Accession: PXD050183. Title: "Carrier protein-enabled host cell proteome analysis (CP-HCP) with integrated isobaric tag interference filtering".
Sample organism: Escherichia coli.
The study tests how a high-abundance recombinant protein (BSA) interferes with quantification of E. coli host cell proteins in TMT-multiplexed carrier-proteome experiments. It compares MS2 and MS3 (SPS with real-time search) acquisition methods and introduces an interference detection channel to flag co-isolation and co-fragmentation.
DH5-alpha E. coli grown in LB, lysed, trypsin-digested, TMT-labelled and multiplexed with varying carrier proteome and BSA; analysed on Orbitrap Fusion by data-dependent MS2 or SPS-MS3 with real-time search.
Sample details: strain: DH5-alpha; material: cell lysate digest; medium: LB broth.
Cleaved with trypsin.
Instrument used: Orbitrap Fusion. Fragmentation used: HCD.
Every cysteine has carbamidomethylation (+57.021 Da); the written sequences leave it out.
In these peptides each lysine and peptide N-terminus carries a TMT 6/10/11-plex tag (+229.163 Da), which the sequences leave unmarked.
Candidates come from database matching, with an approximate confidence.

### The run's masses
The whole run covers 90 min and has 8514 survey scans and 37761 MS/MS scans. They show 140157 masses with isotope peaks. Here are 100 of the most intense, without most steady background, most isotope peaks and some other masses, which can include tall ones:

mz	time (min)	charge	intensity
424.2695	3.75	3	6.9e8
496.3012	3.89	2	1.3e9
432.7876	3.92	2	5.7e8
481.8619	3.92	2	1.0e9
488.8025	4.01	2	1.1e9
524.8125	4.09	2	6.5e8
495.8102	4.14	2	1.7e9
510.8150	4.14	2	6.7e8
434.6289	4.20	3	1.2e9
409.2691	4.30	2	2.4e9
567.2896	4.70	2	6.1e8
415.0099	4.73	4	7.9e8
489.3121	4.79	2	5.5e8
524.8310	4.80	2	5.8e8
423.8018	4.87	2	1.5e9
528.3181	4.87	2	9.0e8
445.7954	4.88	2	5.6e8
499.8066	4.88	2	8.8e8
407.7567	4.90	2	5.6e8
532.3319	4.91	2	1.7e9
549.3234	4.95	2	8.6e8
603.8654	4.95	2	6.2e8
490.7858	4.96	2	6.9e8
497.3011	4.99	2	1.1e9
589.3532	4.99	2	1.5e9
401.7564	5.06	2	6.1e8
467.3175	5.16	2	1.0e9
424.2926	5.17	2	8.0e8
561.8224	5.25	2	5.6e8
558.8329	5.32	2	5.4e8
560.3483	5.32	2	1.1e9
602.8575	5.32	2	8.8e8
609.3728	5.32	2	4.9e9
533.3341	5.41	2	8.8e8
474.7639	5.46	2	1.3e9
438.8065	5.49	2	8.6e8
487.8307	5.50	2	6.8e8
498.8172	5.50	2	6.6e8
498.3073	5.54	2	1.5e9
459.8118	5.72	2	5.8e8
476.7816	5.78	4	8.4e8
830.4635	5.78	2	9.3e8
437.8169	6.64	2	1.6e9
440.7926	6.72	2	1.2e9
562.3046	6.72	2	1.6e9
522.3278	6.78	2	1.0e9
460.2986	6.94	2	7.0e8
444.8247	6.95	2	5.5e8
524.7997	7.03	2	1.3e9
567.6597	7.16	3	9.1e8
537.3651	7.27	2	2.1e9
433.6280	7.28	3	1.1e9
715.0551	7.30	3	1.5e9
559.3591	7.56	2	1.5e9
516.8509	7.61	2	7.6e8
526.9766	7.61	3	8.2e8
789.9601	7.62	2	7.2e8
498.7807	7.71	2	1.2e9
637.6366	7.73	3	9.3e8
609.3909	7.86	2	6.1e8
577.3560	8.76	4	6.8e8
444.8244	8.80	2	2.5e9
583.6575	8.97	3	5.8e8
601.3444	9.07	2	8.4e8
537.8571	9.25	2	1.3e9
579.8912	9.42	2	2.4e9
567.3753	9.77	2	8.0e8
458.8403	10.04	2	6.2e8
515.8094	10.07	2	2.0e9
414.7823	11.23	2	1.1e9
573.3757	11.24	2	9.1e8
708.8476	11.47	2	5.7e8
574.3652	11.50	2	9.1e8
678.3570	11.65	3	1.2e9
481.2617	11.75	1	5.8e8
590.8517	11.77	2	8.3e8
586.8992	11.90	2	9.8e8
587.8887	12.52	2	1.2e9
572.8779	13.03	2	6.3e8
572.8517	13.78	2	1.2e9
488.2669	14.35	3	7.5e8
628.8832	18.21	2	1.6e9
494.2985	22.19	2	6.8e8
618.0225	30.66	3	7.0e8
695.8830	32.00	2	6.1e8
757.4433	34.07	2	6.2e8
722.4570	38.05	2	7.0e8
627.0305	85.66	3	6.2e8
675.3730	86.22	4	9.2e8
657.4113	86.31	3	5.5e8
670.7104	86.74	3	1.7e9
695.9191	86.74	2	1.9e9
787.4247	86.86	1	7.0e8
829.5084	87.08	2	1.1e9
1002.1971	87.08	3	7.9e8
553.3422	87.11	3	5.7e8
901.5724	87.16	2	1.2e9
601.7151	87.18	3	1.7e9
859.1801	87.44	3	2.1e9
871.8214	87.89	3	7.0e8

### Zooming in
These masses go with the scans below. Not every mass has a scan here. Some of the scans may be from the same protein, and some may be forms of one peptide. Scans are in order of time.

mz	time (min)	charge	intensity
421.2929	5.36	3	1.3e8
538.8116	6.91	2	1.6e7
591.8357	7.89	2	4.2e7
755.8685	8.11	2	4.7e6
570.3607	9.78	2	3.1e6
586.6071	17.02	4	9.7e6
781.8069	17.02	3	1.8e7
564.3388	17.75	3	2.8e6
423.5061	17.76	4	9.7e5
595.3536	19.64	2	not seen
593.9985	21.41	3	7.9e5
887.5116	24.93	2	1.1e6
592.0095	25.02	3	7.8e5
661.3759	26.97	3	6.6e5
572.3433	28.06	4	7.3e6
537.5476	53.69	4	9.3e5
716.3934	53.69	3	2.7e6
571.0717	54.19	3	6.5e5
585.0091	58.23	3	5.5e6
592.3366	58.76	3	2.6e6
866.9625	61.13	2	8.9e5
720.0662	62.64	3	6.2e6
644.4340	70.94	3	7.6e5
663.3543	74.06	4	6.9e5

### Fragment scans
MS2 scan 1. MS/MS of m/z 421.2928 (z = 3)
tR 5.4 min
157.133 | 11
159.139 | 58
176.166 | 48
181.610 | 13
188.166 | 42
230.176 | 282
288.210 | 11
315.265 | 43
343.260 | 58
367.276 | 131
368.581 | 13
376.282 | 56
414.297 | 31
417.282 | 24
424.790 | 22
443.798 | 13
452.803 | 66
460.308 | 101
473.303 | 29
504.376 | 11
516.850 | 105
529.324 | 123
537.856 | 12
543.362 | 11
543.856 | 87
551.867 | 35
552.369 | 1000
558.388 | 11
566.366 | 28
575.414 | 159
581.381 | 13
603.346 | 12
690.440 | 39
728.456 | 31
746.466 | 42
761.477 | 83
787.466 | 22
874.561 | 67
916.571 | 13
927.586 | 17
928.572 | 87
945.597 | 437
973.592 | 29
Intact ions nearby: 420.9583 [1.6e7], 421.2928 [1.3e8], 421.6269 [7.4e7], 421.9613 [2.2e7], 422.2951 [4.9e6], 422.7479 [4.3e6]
Likeliest peptide: none found

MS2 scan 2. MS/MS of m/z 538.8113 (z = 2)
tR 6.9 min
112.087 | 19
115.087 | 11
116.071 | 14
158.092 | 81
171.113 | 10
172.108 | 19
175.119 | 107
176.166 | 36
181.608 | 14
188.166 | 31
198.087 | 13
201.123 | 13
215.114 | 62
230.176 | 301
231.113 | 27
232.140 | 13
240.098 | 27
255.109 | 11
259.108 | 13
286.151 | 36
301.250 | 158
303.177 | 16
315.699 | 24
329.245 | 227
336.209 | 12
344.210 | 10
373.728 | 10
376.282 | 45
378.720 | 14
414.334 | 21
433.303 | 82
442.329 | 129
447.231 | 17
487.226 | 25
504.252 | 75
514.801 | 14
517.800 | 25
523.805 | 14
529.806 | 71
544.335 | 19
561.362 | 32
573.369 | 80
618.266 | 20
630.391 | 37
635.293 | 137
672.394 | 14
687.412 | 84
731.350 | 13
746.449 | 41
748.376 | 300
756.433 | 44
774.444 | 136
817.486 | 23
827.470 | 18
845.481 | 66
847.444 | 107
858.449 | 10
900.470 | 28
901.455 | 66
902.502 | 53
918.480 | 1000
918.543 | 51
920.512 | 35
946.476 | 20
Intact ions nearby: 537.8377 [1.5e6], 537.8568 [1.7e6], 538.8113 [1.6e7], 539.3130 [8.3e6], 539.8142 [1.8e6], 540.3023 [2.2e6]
Likeliest peptide: VIMGGSAGR (prob. 99%)
Protein: Non-specific ribonucleoside hydrolase RihC (rihC, Q8XA41)
Fragment ions: {"imm R-NH3": 112.087, "y1-NH3": 158.092, "y1": 175.119, "y2-NH3": 215.114, "y2": 232.140, "y3-NH3": 286.151, "a1": 301.250, "y3": 303.177, "b1": 329.245, "a2": 414.334, "b2": 442.329, "y5": 447.231, "y6-NH3": 487.226, "y6": 504.252, "parent-H2O^2": 529.806, "b3": 573.369, "y7-NH3": 618.266, "b4": 630.391, "y7": 635.293, "b5": 687.412, "y8-NH3": 731.350, "a6": 746.449, "y8": 748.376, "b6-H2O": 756.433, "b6": 774.444, "a7": 817.486, "b7-H2O": 827.470, "b7": 845.481, "b8": 902.502}

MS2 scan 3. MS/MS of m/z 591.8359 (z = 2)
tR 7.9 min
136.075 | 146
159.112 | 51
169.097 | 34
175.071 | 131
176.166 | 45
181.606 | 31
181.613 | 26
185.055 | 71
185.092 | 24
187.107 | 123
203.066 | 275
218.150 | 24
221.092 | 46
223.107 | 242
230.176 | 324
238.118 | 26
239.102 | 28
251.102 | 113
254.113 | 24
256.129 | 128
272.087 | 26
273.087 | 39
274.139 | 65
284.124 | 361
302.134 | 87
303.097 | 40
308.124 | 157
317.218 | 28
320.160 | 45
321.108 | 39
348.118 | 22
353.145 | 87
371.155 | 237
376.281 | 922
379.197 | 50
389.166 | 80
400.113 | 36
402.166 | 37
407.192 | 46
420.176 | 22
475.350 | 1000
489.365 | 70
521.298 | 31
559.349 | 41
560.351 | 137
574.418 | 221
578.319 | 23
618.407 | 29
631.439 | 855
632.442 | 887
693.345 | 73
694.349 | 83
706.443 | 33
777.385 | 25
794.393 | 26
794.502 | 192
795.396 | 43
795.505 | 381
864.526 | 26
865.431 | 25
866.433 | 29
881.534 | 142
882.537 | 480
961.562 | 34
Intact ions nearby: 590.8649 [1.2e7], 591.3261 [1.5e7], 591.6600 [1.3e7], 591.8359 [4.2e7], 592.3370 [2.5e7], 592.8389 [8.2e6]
Likeliest peptide: unassigned

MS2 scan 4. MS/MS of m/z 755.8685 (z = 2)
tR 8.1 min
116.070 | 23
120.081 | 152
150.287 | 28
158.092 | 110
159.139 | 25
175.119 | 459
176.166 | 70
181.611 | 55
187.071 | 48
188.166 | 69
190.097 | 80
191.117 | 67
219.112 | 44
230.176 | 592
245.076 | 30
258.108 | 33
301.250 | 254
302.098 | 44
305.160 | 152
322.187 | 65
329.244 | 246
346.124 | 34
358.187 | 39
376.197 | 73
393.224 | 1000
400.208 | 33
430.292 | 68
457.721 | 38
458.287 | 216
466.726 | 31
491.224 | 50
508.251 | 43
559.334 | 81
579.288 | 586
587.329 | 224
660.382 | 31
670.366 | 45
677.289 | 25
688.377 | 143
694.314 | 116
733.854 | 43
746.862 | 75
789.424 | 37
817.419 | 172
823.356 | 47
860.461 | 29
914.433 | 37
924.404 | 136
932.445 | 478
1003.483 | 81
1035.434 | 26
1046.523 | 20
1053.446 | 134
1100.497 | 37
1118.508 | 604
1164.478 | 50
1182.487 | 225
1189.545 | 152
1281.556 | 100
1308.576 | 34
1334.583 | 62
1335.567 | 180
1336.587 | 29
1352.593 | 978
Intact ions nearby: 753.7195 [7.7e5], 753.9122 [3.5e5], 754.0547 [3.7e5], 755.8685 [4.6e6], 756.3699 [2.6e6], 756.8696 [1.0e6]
Likeliest peptide: VEETEDADAFR (prob. 99%)
Protein: Large ribosomal subunit assembly factor BipA (bipA, P0A3B3)
Fragment ions: {"imm F": 120.081, "y1-NH3": 158.092, "y1": 175.119, "int(DA)": 187.071, "int(AF-CO)": 191.117, "int(AF)": 219.112, "int(ED)": 245.076, "int(ADA)": 258.108, "a1": 301.250, "int(DAD)": 302.098, "y2-NH3": 305.160, "y2": 322.187, "b1": 329.244, "int(TED)": 346.124, "y3-NH3": 376.197, "y3": 393.224, "a2": 430.292, "b2": 458.287, "y4-NH3": 491.224, "y4": 508.251, "a3": 559.334, "y5": 579.288, "b3": 587.329, "b4-H2O": 670.366, "y6-NH3": 677.289, "b4": 688.377, "y6": 694.314, "parent-H2O^2": 746.862, "a5": 789.424, "b5": 817.419, "y7": 823.356, "b6-H2O": 914.433, "y8": 924.404, "b6": 932.445, "b7": 1003.483, "y9-H2O": 1035.434, "y9": 1053.446, "b8-H2O": 1100.497, "b8": 1118.508, "y10-H2O": 1164.478, "y10": 1182.487, "b9": 1189.545, "b10": 1336.587}

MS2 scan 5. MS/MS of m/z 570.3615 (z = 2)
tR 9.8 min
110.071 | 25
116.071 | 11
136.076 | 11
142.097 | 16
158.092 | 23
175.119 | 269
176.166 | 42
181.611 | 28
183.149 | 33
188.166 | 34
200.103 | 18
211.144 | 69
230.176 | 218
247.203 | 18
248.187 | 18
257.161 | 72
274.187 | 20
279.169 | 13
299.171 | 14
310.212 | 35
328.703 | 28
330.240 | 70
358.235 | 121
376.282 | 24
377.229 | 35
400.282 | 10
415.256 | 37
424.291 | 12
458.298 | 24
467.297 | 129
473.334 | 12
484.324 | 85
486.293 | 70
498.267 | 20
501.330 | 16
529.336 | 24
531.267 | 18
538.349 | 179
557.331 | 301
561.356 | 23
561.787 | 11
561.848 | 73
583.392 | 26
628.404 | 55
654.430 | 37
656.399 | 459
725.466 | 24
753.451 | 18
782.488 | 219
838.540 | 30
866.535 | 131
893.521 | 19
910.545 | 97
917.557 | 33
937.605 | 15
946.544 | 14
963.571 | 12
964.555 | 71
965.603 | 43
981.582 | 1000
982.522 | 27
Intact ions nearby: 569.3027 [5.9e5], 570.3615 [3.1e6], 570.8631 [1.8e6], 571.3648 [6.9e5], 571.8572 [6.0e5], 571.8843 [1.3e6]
Likeliest peptide: QGAAVPLVR (prob. 99%)
Protein: Non-specific ribonucleoside hydrolase RihC (rihC, Q8XA41)
Fragment ions: {"y1-NH3": 158.092, "y1": 175.119, "int(PL-CO)": 183.149, "int(GAA)": 200.103, "int(PL)": 211.144, "y2-NH3": 257.161, "y2": 274.187, "int(GAAV)": 299.171, "int(VPL)": 310.212, "a1": 330.240, "b1": 358.235, "b2": 415.256, "a3": 458.298, "y4-NH3": 467.297, "y4": 484.324, "b3": 486.293, "a4": 529.336, "b4": 557.331, "parent-H2O^2": 561.356, "parent-NH3^2": 561.848, "y5": 583.392, "a5": 628.404, "y6": 654.430, "b5": 656.399, "y7": 725.466, "b6": 753.451, "y8": 782.488, "a7": 838.540, "b7": 866.535, "a8": 937.605, "b8": 965.603}

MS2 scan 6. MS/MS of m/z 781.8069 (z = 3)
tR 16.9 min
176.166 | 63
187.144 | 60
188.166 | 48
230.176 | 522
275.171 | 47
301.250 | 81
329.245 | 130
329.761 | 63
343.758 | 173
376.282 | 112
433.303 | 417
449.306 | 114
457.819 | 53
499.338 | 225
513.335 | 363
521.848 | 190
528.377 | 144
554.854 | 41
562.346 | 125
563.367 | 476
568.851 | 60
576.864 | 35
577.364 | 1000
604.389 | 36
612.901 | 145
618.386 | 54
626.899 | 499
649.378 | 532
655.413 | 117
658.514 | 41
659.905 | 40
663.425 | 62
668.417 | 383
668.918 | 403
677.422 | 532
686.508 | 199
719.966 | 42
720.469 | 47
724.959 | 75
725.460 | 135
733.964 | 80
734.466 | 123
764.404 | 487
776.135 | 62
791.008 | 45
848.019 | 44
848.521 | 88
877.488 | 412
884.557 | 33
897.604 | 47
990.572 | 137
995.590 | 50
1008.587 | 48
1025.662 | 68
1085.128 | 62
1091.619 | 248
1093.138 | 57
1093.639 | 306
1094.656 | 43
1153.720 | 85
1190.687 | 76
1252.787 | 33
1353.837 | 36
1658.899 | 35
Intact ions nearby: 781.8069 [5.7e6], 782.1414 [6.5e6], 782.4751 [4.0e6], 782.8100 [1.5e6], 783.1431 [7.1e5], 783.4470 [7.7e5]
Likeliest peptide: VKPNQQVTIIDSEGK (prob. 99%)
Protein: Large ribosomal subunit assembly factor BipA (bipA, P0A3B3)
Fragment ions: {"a1": 301.250, "b1": 329.245, "b2^2": 343.758, "y1": 376.282, "y2": 433.303, "b4^2": 449.306, "b5^2": 513.335, "y3": 562.346, "b6-NH3^2": 568.851, "b6^2": 577.364, "b7-NH3^2": 618.386, "b7^2": 626.899, "y4": 649.378, "a2": 658.514, "b8-H2O^2": 668.417, "b8-NH3^2": 668.918, "b8^2": 677.422, "b2": 686.508, "b9-H2O^2": 724.959, "b9-NH3^2": 725.460, "b9^2": 733.964, "b9^2 13C": 734.466, "y5": 764.404, "parent-NH3^3": 776.135, "b11^2": 848.019, "b11^2 13C": 848.521, "y6": 877.488, "b4": 897.604, "y7": 990.572, "b5": 1025.662, "y8": 1091.619, "b6": 1153.720, "y9": 1190.687, "b7": 1252.787, "b8": 1353.837}

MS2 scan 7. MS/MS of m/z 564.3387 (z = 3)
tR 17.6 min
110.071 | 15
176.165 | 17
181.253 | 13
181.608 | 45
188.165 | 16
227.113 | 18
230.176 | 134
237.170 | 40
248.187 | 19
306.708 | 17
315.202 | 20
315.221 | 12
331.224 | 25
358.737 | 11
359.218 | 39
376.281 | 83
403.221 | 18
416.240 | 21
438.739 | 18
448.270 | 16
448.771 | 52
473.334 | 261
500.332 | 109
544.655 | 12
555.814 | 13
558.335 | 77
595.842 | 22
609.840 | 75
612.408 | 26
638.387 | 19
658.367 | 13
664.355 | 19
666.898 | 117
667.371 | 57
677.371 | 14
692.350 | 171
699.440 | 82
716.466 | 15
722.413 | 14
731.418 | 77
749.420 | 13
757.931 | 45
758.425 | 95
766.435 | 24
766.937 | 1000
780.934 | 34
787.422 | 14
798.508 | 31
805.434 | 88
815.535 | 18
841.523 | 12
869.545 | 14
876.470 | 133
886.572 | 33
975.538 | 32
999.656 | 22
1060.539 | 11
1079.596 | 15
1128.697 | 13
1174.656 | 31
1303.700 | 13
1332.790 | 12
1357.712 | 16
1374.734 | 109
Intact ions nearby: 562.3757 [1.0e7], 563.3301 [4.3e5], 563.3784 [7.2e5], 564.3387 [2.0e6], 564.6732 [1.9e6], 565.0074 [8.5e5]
Likeliest peptide: EGFELAVSRPK (prob. 99%)
Protein: Large ribosomal subunit assembly factor BipA (bipA, P0A3B3)
Fragment ions: {"y2^2": 237.170, "y3-NH3^2": 306.708, "y3^2": 315.221, "a1": 331.224, "y4^2": 358.737, "b1": 359.218, "y1": 376.281, "b2": 416.240, "y2": 473.334, "y7^2": 500.332, "parent-H2O^3": 558.335, "b9^2": 609.840, "y3-NH3": 612.408, "y9^2": 638.387, "b10^2": 658.367, "a4": 664.355, "y10^2": 666.898, "b4": 692.350, "y4-NH3": 699.440, "y4": 716.466, "b5-H2O": 787.422, "y5-NH3": 798.508, "b5": 805.434, "y5": 815.535, "y6-NH3": 869.545, "b6": 876.470, "y6": 886.572, "b7": 975.538, "y7": 999.656, "y8": 1128.697, "y10": 1332.790}

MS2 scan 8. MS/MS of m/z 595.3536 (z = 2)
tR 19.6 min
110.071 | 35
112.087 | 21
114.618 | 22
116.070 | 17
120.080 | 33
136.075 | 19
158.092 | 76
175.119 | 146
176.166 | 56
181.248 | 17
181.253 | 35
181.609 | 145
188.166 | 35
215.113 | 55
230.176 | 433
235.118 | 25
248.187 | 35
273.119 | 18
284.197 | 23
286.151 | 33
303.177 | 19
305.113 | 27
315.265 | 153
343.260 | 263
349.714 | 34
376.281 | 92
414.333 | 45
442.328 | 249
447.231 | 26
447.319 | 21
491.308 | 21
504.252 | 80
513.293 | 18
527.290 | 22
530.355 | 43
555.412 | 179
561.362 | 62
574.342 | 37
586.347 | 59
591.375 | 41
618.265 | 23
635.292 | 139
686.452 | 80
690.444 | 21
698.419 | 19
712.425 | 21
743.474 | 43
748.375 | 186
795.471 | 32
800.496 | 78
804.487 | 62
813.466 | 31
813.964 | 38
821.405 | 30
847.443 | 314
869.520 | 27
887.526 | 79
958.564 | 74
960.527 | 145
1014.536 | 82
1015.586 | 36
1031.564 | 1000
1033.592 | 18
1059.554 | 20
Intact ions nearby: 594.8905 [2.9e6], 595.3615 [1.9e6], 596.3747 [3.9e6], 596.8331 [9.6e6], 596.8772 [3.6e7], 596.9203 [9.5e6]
Relative to scan 2, this peptide measures about 113.08 Da heavier. Shared peaks include scan 2's y1, y3, y5, y6, y7 and y8. Moved by the same mass: that scan's b1 to 442.328 (b2 here), b2 to 555.412 (b3 here), b3 to 686.452 (b4 here), b4 to 743.474 (b5 here), b5 to 800.496 (b6 here).
Likeliest peptide: LVIMGGSAGR (prob. 99%)
Protein: Non-specific ribonucleoside hydrolase RihC (rihC, Q8XA41)
Fragment ions: {"imm R-NH3": 112.087, "y1-NH3": 158.092, "y1": 175.119, "y2-NH3": 215.113, "int(GGSA)": 273.119, "y3-NH3": 286.151, "y3": 303.177, "a1": 315.265, "b1": 343.260, "a2": 414.333, "b2": 442.328, "y5": 447.231, "y6": 504.252, "b3": 555.412, "parent-H2O^2": 586.347, "y7-NH3": 618.265, "y7": 635.292, "b4": 686.452, "b5": 743.474, "y8": 748.375, "b6": 800.496, "y9": 847.443, "b7-H2O": 869.520, "b7": 887.526, "b8": 958.564, "b9": 1015.586}

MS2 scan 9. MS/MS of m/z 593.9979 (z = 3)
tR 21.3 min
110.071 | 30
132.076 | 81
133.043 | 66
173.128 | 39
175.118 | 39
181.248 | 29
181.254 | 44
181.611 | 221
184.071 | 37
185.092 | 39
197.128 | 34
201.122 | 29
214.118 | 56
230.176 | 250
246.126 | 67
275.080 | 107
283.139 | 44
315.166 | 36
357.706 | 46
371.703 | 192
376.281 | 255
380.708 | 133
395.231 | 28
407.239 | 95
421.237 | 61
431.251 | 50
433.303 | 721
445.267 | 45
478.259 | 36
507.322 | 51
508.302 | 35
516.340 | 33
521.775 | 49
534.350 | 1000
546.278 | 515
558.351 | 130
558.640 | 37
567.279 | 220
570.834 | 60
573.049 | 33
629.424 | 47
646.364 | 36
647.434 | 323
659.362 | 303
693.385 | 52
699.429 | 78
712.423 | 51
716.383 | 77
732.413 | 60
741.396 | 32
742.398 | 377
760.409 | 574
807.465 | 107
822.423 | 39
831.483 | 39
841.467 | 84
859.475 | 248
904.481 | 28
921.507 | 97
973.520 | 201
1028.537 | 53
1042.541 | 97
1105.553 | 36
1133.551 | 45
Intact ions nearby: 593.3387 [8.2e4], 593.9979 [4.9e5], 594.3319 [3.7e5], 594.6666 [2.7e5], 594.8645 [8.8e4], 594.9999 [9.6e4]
Likeliest peptide: SNDLTVNCLTGK (prob. 99%)
Protein: Large ribosomal subunit assembly factor BipA (bipA, P0A3B3)
Fragment ions: {"imm C(cam)": 133.043, "y1": 376.281, "y5-H2O^2": 395.231, "b2": 431.251, "y2": 433.303, "y3-H2O": 516.340, "y3": 534.350, "b3": 546.278, "y4-H2O": 629.424, "y4": 647.434, "b4": 659.362, "a5": 732.413, "b5-H2O": 742.398, "b5": 760.409, "y5": 807.465, "a6": 831.483, "b6-H2O": 841.467, "b6": 859.475, "y6-NH3": 904.481, "y6": 921.507, "b7": 973.520, "a8": 1105.553, "b8": 1133.551}

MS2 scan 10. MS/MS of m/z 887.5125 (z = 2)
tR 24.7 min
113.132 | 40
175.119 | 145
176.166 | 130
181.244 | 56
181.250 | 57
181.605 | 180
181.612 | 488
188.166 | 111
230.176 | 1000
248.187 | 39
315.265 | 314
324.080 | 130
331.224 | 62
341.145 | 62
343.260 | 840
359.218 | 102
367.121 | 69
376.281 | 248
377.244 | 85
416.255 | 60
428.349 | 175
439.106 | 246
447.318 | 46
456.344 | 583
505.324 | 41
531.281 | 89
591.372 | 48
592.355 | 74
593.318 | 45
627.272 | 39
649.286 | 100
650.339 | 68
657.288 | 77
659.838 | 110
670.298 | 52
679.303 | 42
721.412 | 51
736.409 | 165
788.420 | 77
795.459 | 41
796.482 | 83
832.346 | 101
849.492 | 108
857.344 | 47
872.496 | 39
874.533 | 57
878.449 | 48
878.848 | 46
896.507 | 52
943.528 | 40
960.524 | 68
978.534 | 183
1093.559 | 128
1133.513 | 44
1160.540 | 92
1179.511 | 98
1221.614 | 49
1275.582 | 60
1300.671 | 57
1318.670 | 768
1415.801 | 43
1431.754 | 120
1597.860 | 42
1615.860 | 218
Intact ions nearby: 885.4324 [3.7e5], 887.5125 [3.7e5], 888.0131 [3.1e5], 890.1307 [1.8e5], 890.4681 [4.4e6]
Likeliest peptide: IIPQDELGSSEK (prob. 99%)
Protein: Protein FdhE (fdhE, Q8X8B9)
Fragment ions: {"a1": 315.265, "int(PQD)": 341.145, "b1": 343.260, "y1": 376.281, "a2": 428.349, "b2": 456.344, "y2": 505.324, "y3": 592.355, "y10^2": 659.838, "y5": 736.409, "b5": 796.482, "y6": 849.492, "y7-H2O": 960.524, "y7": 978.534, "y8": 1093.559, "y9": 1221.614, "y10-H2O": 1300.671, "y10": 1318.670, "y11": 1431.754}

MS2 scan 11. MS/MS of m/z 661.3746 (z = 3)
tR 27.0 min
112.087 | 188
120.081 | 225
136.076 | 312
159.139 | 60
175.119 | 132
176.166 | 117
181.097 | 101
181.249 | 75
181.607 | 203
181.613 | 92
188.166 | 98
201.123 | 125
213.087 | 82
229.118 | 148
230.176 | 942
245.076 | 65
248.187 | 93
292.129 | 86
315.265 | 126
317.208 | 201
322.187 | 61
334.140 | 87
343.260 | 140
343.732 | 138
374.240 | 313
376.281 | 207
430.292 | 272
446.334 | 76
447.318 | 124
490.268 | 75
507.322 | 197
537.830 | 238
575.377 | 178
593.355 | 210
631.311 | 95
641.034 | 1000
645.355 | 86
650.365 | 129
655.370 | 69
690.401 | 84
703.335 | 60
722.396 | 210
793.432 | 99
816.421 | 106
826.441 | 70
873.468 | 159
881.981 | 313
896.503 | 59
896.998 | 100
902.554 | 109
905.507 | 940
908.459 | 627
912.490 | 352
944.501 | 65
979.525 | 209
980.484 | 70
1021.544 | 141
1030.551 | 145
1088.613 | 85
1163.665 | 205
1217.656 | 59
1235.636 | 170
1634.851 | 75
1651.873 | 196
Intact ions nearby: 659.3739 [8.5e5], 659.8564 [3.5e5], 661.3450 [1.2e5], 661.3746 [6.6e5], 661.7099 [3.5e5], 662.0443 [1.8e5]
Likeliest peptide: M(+15.99)PFRALIDACWK (prob. 45%)
Protein: C4-dicarboxylic acid transporter DauA (dauA, P0AFR3), if the peptide is right
Fragment ions: {"imm R-NH3": 112.087, "imm F": 120.081, "y1": 376.281, "b7^2": 537.830, "parent-H2O^3": 655.370, "y3": 722.396, "y4": 793.432, "y5": 908.459, "y6": 1021.544}

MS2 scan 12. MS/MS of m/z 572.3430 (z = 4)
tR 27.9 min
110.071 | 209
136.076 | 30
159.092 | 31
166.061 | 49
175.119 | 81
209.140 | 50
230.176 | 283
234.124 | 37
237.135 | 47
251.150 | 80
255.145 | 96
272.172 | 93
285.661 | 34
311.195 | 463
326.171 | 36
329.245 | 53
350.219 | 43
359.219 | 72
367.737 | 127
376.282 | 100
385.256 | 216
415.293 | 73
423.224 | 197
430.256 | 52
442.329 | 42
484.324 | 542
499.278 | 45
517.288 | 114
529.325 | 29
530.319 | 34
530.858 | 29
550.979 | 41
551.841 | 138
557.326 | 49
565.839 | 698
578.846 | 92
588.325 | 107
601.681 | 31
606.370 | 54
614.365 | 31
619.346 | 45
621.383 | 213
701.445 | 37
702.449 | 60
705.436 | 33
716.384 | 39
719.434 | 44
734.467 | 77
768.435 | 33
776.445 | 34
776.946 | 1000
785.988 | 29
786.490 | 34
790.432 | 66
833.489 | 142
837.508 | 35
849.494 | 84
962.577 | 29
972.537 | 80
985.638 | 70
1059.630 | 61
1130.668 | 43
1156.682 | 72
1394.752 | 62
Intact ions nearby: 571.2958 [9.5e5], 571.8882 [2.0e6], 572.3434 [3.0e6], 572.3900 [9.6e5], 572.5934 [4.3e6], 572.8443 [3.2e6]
Likeliest peptide: EASAQGKPPLDIHVLPR (prob. 99%)
Protein: Protein FdhE (fdhE, Q8X8B9)
Fragment ions: {"imm H": 110.071, "y1": 175.119, "int(HV-CO)": 209.140, "int(HV)": 237.135, "int(IH)": 251.150, "y2-NH3": 255.145, "y2": 272.172, "y5^2": 311.195, "int(PLD)": 326.171, "int(IHV)": 350.219, "y6^2": 367.737, "y3": 385.256, "int(PPLD)": 423.224, "y4": 484.324, "b3-H2O": 499.278, "b3": 517.288, "y9^2": 530.319, "b7^2": 565.839, "y10^2": 578.846, "b4": 588.325, "b13^3": 601.681, "b8^2": 614.365, "y5": 621.383, "b5": 716.384, "b10^2": 719.434, "y6": 734.467, "b11-NH3^2": 768.435, "b11^2": 776.946, "y12^2": 785.988, "y12^2 13C": 786.490, "b12^2": 833.489, "y7": 849.494, "y8": 962.577, "y9": 1059.630, "b7": 1130.668, "y10": 1156.682}

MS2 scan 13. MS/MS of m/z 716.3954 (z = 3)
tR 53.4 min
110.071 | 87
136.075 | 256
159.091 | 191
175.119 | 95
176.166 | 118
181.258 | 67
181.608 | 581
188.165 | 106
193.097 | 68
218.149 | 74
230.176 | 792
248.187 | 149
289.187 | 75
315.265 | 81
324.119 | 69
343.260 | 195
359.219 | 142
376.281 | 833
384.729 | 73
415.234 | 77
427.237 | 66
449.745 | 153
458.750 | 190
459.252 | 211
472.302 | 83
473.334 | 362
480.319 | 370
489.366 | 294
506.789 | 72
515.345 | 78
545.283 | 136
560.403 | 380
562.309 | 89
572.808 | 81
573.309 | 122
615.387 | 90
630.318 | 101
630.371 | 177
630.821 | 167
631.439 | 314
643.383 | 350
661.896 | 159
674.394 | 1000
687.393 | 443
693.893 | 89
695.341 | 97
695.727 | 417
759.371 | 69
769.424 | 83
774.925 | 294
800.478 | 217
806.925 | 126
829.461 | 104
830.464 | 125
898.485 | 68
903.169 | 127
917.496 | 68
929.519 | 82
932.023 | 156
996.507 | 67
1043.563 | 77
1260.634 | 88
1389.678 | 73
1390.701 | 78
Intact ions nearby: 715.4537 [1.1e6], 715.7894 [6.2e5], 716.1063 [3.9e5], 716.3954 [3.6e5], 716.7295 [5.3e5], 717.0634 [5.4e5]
Likeliest peptide: LHYWSLDDEQAAIK (prob. 99%)
Protein: Protein FdhE (fdhE, Q8X8B9)
Fragment ions: {"imm H": 110.071, "imm Y": 136.075, "imm W": 159.091, "a1": 315.265, "b1": 343.260, "y1": 376.281, "b4^2": 415.234, "b5-H2O^2": 449.745, "b5^2": 458.750, "b5^2 13C": 459.252, "b2": 480.319, "y2": 489.366, "y3": 560.403, "b7^2": 572.808, "a3": 615.387, "b8^2": 630.318, "y4": 631.439, "b3": 643.383, "b4": 829.461, "b5-H2O": 898.485}

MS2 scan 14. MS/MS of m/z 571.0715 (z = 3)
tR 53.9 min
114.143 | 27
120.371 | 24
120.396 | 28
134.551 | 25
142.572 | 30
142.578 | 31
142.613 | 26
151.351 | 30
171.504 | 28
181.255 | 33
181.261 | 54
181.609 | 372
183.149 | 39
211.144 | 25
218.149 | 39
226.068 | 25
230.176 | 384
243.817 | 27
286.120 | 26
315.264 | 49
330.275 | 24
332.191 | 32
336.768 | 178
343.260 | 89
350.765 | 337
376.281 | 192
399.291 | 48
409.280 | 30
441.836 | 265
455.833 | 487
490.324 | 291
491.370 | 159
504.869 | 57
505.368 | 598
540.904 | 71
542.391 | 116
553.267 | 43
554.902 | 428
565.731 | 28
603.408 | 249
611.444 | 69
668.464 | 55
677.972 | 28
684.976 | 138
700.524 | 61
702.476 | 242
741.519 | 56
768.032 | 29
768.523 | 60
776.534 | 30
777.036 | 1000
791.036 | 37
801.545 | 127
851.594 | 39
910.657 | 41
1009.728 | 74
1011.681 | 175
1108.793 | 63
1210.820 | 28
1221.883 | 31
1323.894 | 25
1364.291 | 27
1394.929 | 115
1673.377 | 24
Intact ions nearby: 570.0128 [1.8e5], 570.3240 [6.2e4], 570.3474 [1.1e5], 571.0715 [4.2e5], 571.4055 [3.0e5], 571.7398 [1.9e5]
Likeliest peptide: LKPIVVINK (prob. 99%)
Protein: Large ribosomal subunit assembly factor BipA (bipA, P0A3B3)
Fragment ions: {"a1": 315.264, "b1": 343.260, "b2^2": 350.765, "y1": 376.281, "b3^2": 399.291, "b4^2": 455.833, "y2": 490.324, "b5^2": 505.368, "b6^2": 554.902, "y3": 603.408, "b7^2": 611.444, "b8^2": 668.464, "y8^2": 684.976, "b2": 700.524, "y4": 702.476, "y5": 801.545, "b4": 910.657, "b5": 1009.728, "y7": 1011.681, "b6": 1108.793, "b7": 1221.883}

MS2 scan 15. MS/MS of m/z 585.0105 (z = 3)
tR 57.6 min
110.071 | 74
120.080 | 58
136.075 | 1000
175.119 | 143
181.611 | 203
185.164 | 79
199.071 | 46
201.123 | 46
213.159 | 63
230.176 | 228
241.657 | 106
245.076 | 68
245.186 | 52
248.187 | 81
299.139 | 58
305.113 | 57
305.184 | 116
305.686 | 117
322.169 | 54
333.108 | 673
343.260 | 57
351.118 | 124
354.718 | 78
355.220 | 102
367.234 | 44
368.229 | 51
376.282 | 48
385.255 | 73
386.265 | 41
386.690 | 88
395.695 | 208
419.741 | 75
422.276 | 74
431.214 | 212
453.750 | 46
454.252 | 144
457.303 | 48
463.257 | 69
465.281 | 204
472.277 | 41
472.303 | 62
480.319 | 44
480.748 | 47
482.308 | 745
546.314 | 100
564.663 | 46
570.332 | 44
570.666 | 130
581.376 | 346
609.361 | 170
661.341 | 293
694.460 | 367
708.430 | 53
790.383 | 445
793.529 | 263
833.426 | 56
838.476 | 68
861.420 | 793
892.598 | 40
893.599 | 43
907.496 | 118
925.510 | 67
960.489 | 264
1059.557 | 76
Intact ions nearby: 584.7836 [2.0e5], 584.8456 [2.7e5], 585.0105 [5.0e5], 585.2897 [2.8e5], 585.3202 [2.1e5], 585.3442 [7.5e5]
Likeliest peptide: ASGTDEAVVLVPPIR (prob. 99%)
Protein: Large ribosomal subunit assembly factor BipA (bipA, P0A3B3)
Fragment ions: {"y1": 175.119, "int(VL-CO)": 185.164, "int(VL)": 213.159, "y4^2": 241.657, "int(DE)": 245.076, "y3-NH3": 368.229, "y3": 385.255, "y4-NH3": 465.281, "y4": 482.308, "b4": 546.314, "y5": 581.376, "b5": 661.341, "y6": 694.460, "b6": 790.383, "y7": 793.529, "b7": 861.420, "y8": 892.598, "y8 13C": 893.599, "b8": 960.489, "b9": 1059.557}

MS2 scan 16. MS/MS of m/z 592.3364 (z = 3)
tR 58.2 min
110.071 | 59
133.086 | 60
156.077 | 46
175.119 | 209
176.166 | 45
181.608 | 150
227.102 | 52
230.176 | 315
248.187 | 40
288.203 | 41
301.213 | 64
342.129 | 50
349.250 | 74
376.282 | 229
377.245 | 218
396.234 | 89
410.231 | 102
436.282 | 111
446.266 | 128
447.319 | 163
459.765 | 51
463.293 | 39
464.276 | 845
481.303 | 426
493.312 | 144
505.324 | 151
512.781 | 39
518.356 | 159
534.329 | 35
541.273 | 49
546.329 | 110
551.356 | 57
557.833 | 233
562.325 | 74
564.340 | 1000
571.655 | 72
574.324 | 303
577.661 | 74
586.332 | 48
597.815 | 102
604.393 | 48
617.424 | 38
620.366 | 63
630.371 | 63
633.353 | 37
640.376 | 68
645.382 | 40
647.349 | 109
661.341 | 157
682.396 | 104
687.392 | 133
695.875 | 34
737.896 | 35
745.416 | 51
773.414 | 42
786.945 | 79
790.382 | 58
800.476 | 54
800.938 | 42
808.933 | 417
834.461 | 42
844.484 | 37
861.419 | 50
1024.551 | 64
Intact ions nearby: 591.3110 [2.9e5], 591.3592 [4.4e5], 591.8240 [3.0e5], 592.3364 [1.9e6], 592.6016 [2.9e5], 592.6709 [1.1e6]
Likeliest peptide: no confident match

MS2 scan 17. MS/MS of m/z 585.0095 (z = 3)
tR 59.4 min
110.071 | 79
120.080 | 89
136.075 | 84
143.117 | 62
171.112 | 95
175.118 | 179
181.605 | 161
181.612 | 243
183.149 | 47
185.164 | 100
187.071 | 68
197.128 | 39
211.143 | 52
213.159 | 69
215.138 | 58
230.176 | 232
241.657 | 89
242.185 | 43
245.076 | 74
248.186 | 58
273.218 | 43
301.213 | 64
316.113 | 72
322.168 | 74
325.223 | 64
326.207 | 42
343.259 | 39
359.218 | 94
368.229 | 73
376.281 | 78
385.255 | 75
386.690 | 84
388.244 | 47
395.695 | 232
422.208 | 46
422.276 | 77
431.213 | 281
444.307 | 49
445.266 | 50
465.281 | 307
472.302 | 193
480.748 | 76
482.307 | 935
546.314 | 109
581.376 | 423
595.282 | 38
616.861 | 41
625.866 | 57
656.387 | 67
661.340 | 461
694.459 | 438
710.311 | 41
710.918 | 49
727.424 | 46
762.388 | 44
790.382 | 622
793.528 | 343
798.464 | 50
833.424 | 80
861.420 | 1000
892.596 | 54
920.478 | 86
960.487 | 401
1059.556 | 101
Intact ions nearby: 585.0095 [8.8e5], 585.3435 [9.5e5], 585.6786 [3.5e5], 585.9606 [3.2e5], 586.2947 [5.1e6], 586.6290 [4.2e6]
Same precursor as scan 15, but 2 min later. The peaks in common include that scan's y1, y3, y4, y4^2, y5, y6, y7 and y8.
Likeliest peptide: ASGTDEAVVLVPPIR (prob. 99%)
Protein: Large ribosomal subunit assembly factor BipA (bipA, P0A3B3)
Fragment ions: {"int(AV-CO)": 143.117, "int(AV)": 171.112, "y1": 175.118, "int(PI-CO)": 183.149, "int(VL-CO)": 185.164, "int(VP)": 197.128, "int(PI)": 211.143, "int(VL)": 213.159, "y4^2": 241.657, "int(DE)": 245.076, "b1": 301.213, "int(DEA)": 316.113, "y3-NH3": 368.229, "y3": 385.255, "b2": 388.244, "b3": 445.266, "y4-NH3": 465.281, "y4": 482.307, "b4": 546.314, "y5": 581.376, "b5": 661.340, "y6": 694.459, "a6": 762.388, "b6": 790.382, "y7": 793.528, "a7": 833.424, "b7": 861.420, "y8": 892.596, "b8": 960.487, "b9": 1059.556}

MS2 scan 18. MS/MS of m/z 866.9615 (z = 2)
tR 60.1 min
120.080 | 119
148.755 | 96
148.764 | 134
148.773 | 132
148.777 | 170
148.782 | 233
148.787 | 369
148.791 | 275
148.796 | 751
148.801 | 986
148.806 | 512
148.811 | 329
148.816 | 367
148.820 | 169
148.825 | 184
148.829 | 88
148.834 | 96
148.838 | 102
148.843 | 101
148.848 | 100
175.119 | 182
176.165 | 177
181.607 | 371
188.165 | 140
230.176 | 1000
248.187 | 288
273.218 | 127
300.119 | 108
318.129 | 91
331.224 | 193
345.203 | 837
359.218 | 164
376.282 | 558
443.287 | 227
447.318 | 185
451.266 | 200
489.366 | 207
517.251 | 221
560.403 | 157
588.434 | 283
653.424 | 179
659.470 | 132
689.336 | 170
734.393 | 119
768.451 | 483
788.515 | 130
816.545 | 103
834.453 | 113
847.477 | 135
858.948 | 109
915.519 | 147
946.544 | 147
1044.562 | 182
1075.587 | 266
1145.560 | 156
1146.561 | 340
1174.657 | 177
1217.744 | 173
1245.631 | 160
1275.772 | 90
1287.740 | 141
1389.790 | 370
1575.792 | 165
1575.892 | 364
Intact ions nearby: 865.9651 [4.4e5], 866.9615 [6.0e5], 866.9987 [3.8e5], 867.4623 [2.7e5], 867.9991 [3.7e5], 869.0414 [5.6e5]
Likeliest peptide: ELAENNPLGDYLR (prob. 90%)
Protein: Protein FdhE (fdhE, Q8X8B9)
Fragment ions: {"y1": 175.119, "a1": 331.224, "b1": 359.218, "y3": 451.266}

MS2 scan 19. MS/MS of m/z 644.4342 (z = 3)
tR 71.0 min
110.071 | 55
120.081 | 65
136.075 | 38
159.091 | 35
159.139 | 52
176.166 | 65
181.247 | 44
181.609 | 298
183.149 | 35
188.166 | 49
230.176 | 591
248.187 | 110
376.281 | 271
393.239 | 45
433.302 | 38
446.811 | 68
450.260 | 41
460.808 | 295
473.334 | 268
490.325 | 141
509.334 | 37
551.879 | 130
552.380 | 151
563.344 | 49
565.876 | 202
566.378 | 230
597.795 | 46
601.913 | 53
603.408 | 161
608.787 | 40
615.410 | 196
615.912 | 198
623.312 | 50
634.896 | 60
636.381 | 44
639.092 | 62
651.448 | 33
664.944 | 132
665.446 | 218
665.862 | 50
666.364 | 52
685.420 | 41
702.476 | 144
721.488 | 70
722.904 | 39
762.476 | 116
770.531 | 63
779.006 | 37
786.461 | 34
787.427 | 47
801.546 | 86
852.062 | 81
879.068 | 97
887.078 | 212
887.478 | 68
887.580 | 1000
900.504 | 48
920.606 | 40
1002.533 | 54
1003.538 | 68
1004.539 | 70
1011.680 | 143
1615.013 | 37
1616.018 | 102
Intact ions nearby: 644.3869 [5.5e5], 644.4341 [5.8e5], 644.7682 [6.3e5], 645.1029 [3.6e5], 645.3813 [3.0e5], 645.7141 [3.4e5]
Relative to scan 14, the neutral mass is about 220.09 Da heavier. Recurring here: that scan's y1, y2, y3, y4, y5 and y7. Shifted by that mass, divided by the ion's charge: that scan's b1 to 563.344 (b3 here), b2 to 920.606 (b4 here), b2^2 to 460.808 (b4^2 here), b3^2 to 509.334 (b5^2 here), b4^2 to 565.876 (b6^2 here).
Likeliest peptide: YGLKPIVVINK (prob. 99%)
Protein: Large ribosomal subunit assembly factor BipA (bipA, P0A3B3)
Fragment ions: {"imm Y": 136.075, "y1": 376.281, "b1": 393.239, "b2": 450.260, "b4^2": 460.808, "y2": 490.325, "b5^2": 509.334, "b3": 563.344, "b6^2": 565.876, "b6^2 13C": 566.378, "y3": 603.408, "b7^2": 615.410, "b7^2 13C": 615.912, "b8^2": 664.944, "y4": 702.476, "b9^2": 721.488, "y5": 801.546, "b4": 920.606, "y7": 1011.680}

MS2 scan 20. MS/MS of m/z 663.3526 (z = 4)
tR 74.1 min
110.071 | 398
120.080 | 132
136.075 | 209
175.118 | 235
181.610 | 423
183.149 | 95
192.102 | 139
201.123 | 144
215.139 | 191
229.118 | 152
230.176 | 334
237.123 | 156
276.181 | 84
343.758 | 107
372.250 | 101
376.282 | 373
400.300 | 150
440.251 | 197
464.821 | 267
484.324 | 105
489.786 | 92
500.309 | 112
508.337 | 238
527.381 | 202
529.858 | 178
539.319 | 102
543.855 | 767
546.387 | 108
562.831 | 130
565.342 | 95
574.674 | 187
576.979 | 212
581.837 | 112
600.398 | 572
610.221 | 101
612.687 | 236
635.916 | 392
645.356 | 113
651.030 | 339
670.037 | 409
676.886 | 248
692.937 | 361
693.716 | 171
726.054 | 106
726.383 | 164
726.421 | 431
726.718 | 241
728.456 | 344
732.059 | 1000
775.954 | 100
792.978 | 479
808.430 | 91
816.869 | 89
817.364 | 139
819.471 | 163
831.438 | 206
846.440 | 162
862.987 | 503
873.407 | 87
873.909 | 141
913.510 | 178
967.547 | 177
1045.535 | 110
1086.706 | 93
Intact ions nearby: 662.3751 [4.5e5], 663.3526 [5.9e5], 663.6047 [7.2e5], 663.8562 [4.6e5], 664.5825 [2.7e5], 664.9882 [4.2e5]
Likeliest peptide: unidentified

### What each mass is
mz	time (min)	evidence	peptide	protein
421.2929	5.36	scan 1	unknown	-
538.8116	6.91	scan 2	VIMGGSAGR	rihC
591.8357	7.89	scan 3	unknown	-
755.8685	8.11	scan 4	VEETEDADAFR	bipA
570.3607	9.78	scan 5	QGAAVPLVR	rihC
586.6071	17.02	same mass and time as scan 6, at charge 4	VKPNQQVTIIDSEGK	bipA
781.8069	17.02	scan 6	VKPNQQVTIIDSEGK	bipA
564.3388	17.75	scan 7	EGFELAVSRPK	bipA
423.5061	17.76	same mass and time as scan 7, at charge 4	EGFELAVSRPK	bipA
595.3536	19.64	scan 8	LVIMGGSAGR	rihC
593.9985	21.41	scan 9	SNDLTVNCLTGK	bipA
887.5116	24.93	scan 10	IIPQDELGSSEK	fdhE
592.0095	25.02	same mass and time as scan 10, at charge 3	IIPQDELGSSEK	fdhE
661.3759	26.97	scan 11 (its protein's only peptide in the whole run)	M(+15.99)PFRALIDACWK (only a guess)	dauA, if the peptide is right (rests on one peptide)
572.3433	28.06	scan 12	EASAQGKPPLDIHVLPR	fdhE
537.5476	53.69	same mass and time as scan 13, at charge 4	LHYWSLDDEQAAIK	fdhE
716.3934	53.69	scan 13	LHYWSLDDEQAAIK	fdhE
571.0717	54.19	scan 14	LKPIVVINK	bipA
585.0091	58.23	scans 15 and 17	ASGTDEAVVLVPPIR	bipA
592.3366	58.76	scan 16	unknown	-
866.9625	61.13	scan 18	ELAENNPLGDYLR	fdhE
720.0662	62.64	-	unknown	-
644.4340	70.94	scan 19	YGLKPIVVINK	bipA
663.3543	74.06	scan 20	unknown	-

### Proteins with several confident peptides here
- Scans 2, 5 and 8: 3 peptides of Non-specific ribonucleoside hydrolase RihC (rihC, Q8XA41). These scans cover residues 64-72 and 146-155 of its 304 residues.
- Scans 4, 6, 7, 9, 14, 15, 17 and 19: 7 peptides of Large ribosomal subunit assembly factor BipA (bipA, P0A3B3). These scans cover residues 119-129, 231-245, 347-357, 376-386, 530-541 and 548-562 of its 607 residues.
- Scans 10, 12, 13 and 18: 4 peptides of Protein FdhE (fdhE, Q8X8B9). These scans cover residues 5-16, 43-55, 83-99 and 238-251 of its 309 residues.